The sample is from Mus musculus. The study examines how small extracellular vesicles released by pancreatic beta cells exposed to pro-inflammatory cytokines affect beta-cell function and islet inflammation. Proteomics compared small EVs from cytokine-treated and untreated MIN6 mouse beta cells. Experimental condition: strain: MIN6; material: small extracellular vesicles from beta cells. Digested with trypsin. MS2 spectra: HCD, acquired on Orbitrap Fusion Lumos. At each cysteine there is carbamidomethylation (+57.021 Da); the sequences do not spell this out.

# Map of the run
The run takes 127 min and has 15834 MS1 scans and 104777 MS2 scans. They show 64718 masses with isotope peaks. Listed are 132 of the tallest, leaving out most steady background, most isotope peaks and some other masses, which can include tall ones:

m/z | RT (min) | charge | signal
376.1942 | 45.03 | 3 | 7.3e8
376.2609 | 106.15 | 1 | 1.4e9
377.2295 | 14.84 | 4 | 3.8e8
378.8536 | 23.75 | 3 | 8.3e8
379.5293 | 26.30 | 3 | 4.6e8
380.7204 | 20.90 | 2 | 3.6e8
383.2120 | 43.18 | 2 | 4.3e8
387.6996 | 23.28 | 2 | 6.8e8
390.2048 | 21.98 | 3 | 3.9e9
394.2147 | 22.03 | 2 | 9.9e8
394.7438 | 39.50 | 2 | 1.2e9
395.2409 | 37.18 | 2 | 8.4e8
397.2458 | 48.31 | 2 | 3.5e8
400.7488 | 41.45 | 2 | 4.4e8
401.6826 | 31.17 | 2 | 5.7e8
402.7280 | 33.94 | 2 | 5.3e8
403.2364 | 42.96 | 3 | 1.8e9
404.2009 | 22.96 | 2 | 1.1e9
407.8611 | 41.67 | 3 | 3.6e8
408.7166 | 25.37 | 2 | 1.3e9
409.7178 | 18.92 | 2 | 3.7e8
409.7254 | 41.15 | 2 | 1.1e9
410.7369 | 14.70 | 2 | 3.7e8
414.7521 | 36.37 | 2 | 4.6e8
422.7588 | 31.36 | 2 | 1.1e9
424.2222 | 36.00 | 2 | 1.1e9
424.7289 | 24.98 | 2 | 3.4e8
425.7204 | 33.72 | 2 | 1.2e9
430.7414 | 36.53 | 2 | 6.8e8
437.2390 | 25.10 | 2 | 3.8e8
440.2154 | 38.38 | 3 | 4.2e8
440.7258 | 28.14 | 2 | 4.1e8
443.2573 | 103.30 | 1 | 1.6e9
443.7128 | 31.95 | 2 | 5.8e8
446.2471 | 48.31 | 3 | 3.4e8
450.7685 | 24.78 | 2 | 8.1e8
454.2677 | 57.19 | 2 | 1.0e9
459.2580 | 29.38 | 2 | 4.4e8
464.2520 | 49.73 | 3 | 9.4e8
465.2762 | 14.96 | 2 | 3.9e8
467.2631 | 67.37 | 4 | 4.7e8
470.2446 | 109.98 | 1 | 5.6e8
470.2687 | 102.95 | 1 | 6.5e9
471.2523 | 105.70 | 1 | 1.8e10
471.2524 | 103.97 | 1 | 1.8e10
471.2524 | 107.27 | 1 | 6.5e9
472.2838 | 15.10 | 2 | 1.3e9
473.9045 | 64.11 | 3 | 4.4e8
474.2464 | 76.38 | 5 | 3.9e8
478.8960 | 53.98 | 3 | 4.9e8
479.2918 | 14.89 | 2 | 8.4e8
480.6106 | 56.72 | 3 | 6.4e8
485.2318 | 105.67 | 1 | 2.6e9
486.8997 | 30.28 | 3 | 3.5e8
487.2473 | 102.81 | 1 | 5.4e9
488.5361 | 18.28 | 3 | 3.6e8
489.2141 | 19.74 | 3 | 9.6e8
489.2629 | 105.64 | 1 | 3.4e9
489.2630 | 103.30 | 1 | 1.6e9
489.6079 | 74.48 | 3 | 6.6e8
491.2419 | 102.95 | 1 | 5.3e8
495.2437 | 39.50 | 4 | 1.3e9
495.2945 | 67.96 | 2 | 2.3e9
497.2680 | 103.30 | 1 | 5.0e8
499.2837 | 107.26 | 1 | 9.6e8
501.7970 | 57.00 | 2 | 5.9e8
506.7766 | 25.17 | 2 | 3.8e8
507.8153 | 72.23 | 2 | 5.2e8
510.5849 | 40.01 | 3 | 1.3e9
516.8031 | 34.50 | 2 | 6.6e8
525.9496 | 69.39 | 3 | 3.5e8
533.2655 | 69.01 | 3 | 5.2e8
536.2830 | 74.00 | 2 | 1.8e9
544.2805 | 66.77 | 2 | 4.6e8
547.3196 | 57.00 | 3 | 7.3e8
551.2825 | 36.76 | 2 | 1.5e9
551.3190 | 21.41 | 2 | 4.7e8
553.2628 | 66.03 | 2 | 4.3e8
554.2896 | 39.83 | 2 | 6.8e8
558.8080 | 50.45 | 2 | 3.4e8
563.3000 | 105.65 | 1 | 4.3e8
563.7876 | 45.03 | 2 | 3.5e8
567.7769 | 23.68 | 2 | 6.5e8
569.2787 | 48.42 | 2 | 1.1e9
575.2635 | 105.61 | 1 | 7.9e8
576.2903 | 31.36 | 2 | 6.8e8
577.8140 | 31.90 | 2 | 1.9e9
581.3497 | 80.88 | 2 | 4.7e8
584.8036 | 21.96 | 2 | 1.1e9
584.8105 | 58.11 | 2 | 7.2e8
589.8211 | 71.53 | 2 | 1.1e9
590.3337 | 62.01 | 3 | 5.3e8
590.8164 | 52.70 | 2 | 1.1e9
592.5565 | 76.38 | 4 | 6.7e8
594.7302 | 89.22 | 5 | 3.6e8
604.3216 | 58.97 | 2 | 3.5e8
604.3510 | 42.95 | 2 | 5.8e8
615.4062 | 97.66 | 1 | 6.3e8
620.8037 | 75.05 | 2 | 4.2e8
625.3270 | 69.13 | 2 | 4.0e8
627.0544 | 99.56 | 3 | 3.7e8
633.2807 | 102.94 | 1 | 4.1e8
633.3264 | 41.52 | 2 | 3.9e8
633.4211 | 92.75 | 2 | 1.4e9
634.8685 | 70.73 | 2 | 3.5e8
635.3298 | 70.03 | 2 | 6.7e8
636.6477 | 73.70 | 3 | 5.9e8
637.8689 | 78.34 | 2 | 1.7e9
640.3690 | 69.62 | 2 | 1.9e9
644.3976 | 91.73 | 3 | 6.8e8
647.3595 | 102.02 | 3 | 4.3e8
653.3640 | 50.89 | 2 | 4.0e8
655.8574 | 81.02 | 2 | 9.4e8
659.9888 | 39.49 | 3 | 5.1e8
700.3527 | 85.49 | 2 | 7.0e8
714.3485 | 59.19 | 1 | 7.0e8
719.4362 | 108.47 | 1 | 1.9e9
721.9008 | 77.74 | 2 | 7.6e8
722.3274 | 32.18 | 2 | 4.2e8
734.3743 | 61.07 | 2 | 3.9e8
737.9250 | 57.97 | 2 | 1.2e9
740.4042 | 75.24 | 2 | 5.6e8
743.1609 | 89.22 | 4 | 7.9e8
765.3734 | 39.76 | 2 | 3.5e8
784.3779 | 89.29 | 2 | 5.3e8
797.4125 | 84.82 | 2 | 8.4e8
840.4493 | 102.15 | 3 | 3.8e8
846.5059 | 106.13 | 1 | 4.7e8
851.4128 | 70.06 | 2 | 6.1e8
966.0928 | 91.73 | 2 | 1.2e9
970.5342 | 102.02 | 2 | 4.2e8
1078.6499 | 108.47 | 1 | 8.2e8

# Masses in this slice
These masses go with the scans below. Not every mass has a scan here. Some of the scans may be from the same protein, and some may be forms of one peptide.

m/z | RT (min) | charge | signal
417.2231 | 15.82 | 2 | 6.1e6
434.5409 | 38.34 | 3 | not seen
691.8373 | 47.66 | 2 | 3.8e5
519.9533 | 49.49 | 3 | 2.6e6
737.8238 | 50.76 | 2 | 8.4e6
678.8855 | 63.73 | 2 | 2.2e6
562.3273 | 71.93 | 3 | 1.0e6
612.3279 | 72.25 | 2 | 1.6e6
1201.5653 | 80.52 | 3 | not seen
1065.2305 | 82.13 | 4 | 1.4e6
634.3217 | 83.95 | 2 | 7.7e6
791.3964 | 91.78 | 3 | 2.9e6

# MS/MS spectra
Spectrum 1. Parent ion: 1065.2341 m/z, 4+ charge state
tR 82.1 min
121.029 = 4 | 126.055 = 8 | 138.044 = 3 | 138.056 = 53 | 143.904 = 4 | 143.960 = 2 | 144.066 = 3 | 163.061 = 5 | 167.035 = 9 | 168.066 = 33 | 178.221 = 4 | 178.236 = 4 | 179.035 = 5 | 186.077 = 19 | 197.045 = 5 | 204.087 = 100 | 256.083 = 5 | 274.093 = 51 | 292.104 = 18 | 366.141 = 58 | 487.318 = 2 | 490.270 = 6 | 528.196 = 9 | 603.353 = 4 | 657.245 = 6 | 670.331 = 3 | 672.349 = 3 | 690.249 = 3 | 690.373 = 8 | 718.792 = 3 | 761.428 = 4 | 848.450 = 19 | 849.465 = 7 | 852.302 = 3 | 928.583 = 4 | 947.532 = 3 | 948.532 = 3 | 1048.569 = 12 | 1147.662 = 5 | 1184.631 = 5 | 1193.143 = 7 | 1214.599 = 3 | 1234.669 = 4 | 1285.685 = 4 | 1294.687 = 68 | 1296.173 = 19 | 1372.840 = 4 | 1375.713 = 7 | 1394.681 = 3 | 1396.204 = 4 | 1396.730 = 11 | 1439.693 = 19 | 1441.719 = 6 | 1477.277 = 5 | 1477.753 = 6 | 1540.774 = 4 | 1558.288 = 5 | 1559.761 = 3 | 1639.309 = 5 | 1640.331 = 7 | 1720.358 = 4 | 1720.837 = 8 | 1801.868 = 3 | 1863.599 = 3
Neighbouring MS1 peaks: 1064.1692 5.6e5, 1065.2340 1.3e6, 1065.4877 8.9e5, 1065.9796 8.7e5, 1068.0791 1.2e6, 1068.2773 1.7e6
Candidate peptides:
- GCLLLSHLN[+1872.6505]ETVTVSASLESVR	0.90
Peaks accounted for: 138.056: HexNAc fragment oxonium | 144.066: HexNAc fragment oxonium | 168.066: HexNAc-2H2O oxonium | 186.077: HexNAc-H2O oxonium | 204.087: HexNAc oxonium | 274.093: NeuAc-H2O oxonium | 292.104: NeuAc oxonium | 366.141: HexHexNAc oxonium | 490.270: y4 | 528.196: Hex2HexNAc oxonium | 603.353: y5 | 657.245: HexHexNAcNeuAc oxonium | 690.373: y6 | 761.428: y7 | 848.450: y8 | 947.532: y9 | 948.532: y9 M+1 | 1048.569: y10 | 1193.143: Y0(2+) | 1294.687: Y1(2+) | 1396.204: Y2(2+) | 1558.288: Y4(2+) | 1639.309: Y5(2+)

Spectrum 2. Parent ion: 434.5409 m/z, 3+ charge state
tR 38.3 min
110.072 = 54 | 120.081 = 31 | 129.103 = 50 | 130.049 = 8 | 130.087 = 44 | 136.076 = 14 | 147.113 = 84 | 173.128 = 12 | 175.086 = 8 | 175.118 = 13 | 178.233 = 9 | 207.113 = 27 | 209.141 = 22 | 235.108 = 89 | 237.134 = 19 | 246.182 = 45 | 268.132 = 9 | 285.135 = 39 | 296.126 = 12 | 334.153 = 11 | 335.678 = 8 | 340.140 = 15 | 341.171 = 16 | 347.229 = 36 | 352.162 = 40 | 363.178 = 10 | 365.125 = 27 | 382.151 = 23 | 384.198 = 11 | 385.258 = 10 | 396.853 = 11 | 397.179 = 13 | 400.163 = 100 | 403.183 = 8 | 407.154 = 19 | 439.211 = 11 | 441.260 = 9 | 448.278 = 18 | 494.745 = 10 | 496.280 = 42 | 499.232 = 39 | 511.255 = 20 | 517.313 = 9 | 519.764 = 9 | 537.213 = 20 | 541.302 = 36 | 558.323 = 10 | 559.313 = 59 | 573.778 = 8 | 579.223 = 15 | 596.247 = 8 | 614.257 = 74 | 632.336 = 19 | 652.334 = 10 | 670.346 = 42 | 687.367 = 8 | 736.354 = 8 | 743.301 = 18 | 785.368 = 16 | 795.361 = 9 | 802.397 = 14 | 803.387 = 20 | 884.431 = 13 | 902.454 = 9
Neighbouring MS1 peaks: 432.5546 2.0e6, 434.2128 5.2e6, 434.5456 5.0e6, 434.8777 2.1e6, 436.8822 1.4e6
Candidate peptides:
- DFHVDEQ[-17.0265]TTVK	0.90
Peaks accounted for: 110.072: immonium H | 120.081: immonium F | 129.103: y1-H2O | 130.087: y1-NH3 | 147.113: y1 | 209.141: internal HV-CO | 235.108: a2 | 237.134: internal HV | 246.182: y2 | 285.135: internal FH | 335.678: y6-H2O(2+) | 347.229: y3 | 352.162: internal HVD | 382.151: b3-H2O | 400.163: b3 | 448.278: y4 | 499.232: b4 | 511.255: y9-H2O(2+) | 541.302: y5-H2O | 559.313: y5 | 596.247: b5-H2O | 614.257: b5 | 670.346: y6-H2O | 743.301: b6 | 785.368: y7-H2O | 803.387: y7 | 884.431: y8-H2O | 902.454: y8

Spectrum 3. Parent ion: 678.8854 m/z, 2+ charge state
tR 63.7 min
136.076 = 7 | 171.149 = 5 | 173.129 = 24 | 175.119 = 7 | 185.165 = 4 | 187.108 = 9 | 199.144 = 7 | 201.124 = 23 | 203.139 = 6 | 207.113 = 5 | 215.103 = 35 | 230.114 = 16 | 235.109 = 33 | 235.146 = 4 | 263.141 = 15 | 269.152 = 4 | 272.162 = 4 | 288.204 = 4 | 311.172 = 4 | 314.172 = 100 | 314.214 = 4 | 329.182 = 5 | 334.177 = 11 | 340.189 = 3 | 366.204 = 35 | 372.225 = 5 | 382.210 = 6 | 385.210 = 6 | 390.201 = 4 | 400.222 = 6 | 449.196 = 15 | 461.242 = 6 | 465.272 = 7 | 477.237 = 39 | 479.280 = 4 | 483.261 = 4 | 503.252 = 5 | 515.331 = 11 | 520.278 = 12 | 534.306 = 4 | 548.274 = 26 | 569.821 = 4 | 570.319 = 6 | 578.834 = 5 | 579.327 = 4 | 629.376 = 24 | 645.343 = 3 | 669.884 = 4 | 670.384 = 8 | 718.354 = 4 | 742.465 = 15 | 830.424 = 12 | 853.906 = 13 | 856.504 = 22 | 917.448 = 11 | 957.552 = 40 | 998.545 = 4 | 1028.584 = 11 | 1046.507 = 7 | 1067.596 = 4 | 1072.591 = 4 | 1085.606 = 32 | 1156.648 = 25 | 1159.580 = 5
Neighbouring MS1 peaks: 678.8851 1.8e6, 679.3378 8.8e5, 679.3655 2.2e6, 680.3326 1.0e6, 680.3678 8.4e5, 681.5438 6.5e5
Candidate peptides:
- SLAGATNLNGGLLR	0.99
Peaks accounted for: 173.129: a2 | 175.119: y1 | 201.124: b2 | 230.114: internal GAT | 272.162: b3 | 288.204: y2 | 311.172: b4-H2O | 329.182: b4 | 372.225: a5 | 382.210: b5-H2O | 400.222: b5 | 479.280: y9(2+) | 483.261: b6-H2O | 515.331: y5 | 534.306: y11-H2O(2+) | 569.821: y12-H2O(2+) | 570.319: y12-NH3(2+) | 578.834: y12(2+) | 629.376: y6 | 669.884: parent-H2O(2+) | 742.465: y7 | 856.504: y8 | 957.552: y9 | 1028.584: y10 | 1067.596: y11-H2O | 1085.606: y11 | 1156.648: y12

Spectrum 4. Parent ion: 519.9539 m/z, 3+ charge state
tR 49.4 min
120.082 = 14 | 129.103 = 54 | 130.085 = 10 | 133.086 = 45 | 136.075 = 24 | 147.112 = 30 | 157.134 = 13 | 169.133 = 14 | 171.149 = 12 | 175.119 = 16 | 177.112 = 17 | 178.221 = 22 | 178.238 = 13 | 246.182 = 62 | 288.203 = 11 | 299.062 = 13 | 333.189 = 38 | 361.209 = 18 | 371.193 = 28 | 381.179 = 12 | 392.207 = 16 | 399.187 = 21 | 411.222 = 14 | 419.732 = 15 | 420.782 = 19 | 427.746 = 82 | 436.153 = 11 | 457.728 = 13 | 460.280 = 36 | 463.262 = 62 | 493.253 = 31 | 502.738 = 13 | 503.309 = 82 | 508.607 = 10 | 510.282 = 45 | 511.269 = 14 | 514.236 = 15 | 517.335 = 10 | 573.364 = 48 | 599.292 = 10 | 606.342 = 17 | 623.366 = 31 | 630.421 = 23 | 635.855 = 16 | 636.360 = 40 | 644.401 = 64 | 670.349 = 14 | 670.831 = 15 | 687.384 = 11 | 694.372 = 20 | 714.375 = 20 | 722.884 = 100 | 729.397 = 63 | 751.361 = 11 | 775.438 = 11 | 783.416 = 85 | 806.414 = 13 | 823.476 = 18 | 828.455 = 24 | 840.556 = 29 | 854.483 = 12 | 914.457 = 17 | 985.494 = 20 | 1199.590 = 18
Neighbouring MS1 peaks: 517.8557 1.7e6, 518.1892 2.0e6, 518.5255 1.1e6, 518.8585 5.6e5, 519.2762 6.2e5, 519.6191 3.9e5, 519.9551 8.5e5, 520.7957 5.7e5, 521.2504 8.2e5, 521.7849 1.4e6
Candidate peptides:
- IGSRPASNMAIVDVK	0.99
Peaks accounted for: 129.103: y1-H2O | 130.085: y1-NH3 | 147.112: y1 | 246.182: y2 | 361.209: y3 | 392.207: b8(2+) | 457.728: b9(2+) | 460.280: y4 | 493.253: b10(2+) | 573.364: y5 | 644.401: y6 | 694.372: y13(2+) | 714.375: y14-NH3(2+) | 722.884: y14(2+) | 775.438: y7 | 783.416: b8 | 914.457: b9 | 985.494: b10

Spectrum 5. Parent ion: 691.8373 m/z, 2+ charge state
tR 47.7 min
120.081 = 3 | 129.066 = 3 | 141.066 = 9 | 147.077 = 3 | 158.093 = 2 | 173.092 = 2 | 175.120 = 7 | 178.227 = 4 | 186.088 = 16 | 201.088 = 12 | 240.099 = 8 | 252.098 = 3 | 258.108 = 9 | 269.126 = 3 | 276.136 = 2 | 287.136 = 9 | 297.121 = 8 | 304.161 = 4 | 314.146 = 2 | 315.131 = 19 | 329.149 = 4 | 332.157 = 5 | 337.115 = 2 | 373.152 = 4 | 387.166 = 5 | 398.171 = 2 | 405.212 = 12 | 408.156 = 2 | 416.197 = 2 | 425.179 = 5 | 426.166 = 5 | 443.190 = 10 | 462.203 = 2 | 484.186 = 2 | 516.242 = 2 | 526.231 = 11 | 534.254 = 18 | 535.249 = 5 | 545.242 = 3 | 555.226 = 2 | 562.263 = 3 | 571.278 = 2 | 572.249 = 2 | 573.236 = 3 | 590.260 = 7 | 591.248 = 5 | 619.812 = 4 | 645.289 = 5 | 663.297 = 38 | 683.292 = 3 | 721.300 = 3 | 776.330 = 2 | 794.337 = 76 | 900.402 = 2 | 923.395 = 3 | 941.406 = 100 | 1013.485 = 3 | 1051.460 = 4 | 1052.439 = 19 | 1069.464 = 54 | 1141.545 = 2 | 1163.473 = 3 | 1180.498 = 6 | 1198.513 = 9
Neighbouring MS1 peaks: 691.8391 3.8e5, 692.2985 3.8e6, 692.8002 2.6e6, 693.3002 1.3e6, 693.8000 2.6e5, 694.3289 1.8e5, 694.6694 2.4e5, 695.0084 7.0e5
Candidate peptides: unknown
Several fragments fit a peptide of similar m/z: GGAEQFMEETER (2+, m/z 692.30): 175.120: y1 | 186.088: b3 | 304.161: y2 | 315.131: b4 | 405.212: y3 | 443.190: b5 | 534.254: y4 | 590.260: b6 | 663.297: y5 | 721.300: b7 | 794.337: y6 | 941.406: y7 | 1069.464: y8

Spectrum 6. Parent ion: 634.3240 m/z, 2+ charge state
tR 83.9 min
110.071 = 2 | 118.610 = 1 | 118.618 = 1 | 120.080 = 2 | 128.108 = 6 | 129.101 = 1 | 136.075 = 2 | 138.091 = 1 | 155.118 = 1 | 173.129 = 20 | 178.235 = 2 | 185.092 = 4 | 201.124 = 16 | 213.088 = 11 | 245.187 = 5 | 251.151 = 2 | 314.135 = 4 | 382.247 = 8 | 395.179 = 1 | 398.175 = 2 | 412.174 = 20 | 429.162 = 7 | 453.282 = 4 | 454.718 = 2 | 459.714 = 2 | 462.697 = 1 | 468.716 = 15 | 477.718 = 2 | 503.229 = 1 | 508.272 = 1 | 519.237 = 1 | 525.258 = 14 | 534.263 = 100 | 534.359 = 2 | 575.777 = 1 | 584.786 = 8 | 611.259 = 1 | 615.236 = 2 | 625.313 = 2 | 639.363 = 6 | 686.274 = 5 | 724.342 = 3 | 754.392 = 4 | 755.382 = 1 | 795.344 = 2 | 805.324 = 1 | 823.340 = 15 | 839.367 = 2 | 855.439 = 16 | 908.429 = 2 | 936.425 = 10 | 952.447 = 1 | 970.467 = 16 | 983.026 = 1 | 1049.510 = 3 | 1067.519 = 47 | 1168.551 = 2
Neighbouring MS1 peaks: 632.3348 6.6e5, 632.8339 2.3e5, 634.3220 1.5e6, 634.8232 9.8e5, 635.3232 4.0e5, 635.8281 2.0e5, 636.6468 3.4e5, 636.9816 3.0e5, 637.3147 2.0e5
Candidate peptides:
- VTPDTDWAHLL	0.99
Source protein: ATP-citrate synthase (Acly, Q91V92)
Peaks accounted for: 110.071: immonium H | 173.129: a2 | 185.092: internal PD-CO | 201.124: b2 | 213.088: internal PD | 245.187: y2 | 251.151: internal HL | 314.135: internal TPD | 382.247: y3 | 429.162: internal PDTD | 453.282: y4 | 503.229: b9-H2O(2+) | 508.272: internal WAHL | 525.258: y9-H2O(2+) | 534.263: y9(2+) | 575.777: y10-H2O(2+) | 584.786: y10(2+) | 625.313: parent-H2O(2+) | 639.363: y5 | 754.392: y6 | 855.439: y7 | 952.447: y8-H2O | 970.467: y8 | 1049.510: y9-H2O | 1067.519: y9

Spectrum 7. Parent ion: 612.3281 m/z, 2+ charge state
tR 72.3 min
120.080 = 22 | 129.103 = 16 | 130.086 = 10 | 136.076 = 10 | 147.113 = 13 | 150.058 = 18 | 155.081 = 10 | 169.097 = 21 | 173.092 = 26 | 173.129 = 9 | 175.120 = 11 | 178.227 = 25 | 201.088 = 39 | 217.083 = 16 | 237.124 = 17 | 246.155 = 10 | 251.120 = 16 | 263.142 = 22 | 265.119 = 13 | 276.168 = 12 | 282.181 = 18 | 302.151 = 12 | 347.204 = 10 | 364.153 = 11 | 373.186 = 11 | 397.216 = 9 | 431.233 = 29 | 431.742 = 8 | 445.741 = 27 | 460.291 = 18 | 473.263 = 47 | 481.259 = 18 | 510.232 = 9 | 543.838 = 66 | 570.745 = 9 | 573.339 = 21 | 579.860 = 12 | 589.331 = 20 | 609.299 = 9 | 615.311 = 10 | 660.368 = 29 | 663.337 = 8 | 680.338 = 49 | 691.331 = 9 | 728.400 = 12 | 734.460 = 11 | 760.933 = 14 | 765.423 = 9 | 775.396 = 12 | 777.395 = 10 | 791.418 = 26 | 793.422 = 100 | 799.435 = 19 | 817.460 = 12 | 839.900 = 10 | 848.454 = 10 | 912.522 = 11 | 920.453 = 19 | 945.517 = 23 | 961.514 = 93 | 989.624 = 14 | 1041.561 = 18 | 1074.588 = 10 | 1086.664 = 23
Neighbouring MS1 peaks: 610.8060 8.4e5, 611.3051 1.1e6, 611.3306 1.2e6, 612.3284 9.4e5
Candidate peptides:
- M[+15.9949]GLILSPASYR	0.40
Source protein: Cytochrome P450 2J5 (Cyp2j5, O54749), if the peptide is right
Peaks accounted for: 136.076: immonium Y | 175.120: y1 | 397.216: y7(2+) | 431.233: b4 | 680.338: y6 | 728.400: b7 | 793.422: y7 | 799.435: b8

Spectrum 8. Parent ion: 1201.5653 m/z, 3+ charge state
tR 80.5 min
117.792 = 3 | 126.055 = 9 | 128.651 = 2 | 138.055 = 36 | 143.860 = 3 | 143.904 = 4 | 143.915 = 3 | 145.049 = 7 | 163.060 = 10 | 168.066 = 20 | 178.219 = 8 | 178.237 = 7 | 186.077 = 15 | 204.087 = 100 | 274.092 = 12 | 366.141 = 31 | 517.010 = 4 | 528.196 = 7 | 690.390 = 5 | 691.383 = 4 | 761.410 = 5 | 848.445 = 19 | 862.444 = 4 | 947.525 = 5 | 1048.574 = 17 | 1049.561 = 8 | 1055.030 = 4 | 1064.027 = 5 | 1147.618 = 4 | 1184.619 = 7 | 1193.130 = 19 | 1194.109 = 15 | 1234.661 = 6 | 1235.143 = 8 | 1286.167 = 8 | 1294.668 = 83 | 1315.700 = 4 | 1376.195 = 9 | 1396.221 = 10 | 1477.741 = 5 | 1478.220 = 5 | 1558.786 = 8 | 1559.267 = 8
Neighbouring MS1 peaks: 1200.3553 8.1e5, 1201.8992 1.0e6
Candidate peptides:
- GCLLLSHLN[+1216.4229]ETVTVSASLESVR as its M+1 isotope	0.90
Peaks accounted for: 138.055: HexNAc fragment oxonium | 168.066: HexNAc-2H2O oxonium | 186.077: HexNAc-H2O oxonium | 204.087: HexNAc oxonium | 366.141: HexHexNAc oxonium | 528.196: Hex2HexNAc oxonium | 690.390: y6 | 761.410: y7 | 848.445: y8 | 862.444: y16-H2O(2+) | 947.525: y9 | 1048.574: y10 | 1147.618: y11 | 1193.130: Y0(2+) | 1294.668: Y1(2+) | 1396.221: Y2(2+)

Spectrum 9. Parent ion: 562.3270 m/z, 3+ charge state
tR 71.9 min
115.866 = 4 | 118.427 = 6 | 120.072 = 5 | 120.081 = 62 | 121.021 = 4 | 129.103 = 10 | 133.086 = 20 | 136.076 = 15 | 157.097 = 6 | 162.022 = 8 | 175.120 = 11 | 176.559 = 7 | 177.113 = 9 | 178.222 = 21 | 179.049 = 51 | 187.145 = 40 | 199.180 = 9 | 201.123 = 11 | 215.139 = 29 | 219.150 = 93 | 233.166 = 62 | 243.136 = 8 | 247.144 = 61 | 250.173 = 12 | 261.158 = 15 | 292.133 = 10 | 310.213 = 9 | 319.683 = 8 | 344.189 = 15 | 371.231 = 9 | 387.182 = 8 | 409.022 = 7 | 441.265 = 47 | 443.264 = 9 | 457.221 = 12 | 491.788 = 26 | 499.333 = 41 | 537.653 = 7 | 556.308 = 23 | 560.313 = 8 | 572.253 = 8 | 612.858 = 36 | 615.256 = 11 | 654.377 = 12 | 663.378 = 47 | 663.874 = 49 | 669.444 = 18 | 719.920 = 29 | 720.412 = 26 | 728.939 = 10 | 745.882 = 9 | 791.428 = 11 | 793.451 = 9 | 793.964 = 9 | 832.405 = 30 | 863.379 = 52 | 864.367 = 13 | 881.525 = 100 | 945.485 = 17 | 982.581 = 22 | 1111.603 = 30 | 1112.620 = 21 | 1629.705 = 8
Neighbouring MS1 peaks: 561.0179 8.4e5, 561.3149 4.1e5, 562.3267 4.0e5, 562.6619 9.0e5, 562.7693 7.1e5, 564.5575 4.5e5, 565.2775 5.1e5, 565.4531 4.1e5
Candidate peptides:
- VFITIETPDGIPVKR	0.99
Peaks accounted for: 120.081: immonium F | 175.120: y1 | 187.145: internal IT-CO | 215.139: internal IT | 219.150: a2 | 233.166: internal FI-CO | 243.136: internal IE | 247.144: b2 | 250.173: y4(2+) | 261.158: internal FI | 310.213: internal IPV | 441.265: y8(2+) | 443.264: b4-H2O | 491.788: y9(2+) | 499.333: y4 | 556.308: y10(2+) | 612.858: y11(2+) | 654.377: y12-H2O(2+) | 663.378: y12(2+) | 663.874: y12(2+) M+1 | 669.444: y6 | 719.920: y13(2+) | 793.451: y14(2+) | 881.525: y8 | 982.581: y9 | 1111.603: y10

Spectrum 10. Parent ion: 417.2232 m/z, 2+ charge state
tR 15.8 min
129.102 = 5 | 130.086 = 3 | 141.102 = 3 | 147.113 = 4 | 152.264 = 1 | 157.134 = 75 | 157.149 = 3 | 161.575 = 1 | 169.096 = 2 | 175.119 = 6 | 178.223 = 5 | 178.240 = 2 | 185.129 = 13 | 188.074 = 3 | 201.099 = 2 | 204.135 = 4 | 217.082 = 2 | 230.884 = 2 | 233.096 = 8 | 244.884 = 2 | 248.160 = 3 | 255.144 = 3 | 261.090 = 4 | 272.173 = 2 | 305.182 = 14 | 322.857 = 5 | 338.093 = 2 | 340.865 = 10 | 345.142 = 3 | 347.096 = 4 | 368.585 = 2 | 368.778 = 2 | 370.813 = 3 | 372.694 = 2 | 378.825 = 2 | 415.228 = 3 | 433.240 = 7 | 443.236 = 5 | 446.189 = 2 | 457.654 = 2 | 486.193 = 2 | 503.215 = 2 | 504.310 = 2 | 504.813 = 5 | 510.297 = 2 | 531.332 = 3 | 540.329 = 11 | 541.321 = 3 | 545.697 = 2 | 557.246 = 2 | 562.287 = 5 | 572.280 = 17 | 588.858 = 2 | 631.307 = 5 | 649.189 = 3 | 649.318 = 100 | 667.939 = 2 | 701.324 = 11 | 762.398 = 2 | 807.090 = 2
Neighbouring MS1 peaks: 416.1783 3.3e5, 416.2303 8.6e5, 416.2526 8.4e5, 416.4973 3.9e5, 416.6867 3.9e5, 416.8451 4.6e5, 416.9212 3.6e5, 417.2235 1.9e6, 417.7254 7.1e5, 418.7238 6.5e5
Candidate peptides:
- AISEQTGK	0.99
Source protein: ATP-citrate synthase (Acly, Q91V92)
Peaks accounted for: 129.102: y1-H2O | 130.086: y1-NH3 | 147.113: y1 | 157.134: a2 | 185.129: b2 | 204.135: y2 | 217.082: internal SE | 305.182: y3 | 345.142: internal SEQ | 372.694: y7-H2O(2+) | 415.228: y4-H2O | 433.240: y4 | 446.189: internal SEQT | 562.287: y5 | 631.307: y6-H2O | 649.318: y6 | 762.398: y7

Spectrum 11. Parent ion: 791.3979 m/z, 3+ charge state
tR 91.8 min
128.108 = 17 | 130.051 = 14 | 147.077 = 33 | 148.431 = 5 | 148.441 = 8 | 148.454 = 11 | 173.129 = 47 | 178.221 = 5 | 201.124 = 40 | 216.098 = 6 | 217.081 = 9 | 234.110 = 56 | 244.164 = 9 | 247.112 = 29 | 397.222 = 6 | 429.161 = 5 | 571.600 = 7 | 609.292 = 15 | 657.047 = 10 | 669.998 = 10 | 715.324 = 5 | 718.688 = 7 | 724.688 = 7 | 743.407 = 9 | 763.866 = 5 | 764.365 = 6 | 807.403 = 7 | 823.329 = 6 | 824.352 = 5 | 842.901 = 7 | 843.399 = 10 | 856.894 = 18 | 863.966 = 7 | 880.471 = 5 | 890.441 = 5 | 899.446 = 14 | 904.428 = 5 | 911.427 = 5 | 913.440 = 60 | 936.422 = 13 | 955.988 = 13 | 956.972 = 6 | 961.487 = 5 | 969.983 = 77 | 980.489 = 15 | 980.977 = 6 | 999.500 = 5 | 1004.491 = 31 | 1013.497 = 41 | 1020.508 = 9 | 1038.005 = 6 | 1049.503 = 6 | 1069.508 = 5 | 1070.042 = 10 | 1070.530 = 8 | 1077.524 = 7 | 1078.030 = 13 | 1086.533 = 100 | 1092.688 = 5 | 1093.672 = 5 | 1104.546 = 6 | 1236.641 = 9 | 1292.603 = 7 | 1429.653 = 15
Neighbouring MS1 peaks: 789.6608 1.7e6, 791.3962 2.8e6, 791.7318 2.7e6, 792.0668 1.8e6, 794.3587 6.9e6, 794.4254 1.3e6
Candidate peptides:
- VTPDTDWAHLLQDHPWLLSQ	0.90
Source protein: ATP-citrate synthase (Acly, Q91V92)
Peaks accounted for: 130.051: y1-NH3 | 147.077: y1 | 173.129: a2 | 201.124: b2 | 216.098: y2-H2O | 217.081: y2-NH3 | 234.110: y2 | 397.222: internal PWL | 429.161: internal PDTD | 724.688: y18(3+) | 743.407: y6 | 880.471: y7 | 980.489: y16(2+) | 1004.491: b17-H2O(2+) | 1013.497: b17(2+) | 1038.005: y17(2+) | 1070.042: b18(2+) | 1077.524: y18-H2O(2+) | 1078.030: y18-H2O(2+) M+1 | 1086.533: y18(2+) | 1104.546: b19-H2O(2+) | 1236.641: y10

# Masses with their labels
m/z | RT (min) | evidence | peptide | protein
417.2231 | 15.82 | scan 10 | AISEQTGK | Acly
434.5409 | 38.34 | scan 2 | DFHVDEQ[-17.0265]TTVK | -
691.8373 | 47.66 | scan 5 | no label | -
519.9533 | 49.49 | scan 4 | IGSRPASNMAIVDVK | -
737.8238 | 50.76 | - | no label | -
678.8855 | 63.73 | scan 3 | SLAGATNLNGGLLR | -
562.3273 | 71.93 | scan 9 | VFITIETPDGIPVKR | -
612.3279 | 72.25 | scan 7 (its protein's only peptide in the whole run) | M[+15.9949]GLILSPASYR (only a guess) | Cyp2j5, if the peptide is right (rests on one peptide)
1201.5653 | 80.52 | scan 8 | GCLLLSHLN[+1216.4229]ETVTVSASLESVR as its M+1 isotope | -
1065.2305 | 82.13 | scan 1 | GCLLLSHLN[+1872.6505]ETVTVSASLESVR | -
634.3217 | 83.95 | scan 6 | VTPDTDWAHLL | Acly
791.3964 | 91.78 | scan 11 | VTPDTDWAHLLQDHPWLLSQ | Acly

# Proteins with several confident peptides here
- Scans 6, 10 and 11: 3 peptides of ATP-citrate synthase (Acly, Q91V92). These scans cover residues 5-12 and 34-53 of its 1091 residues.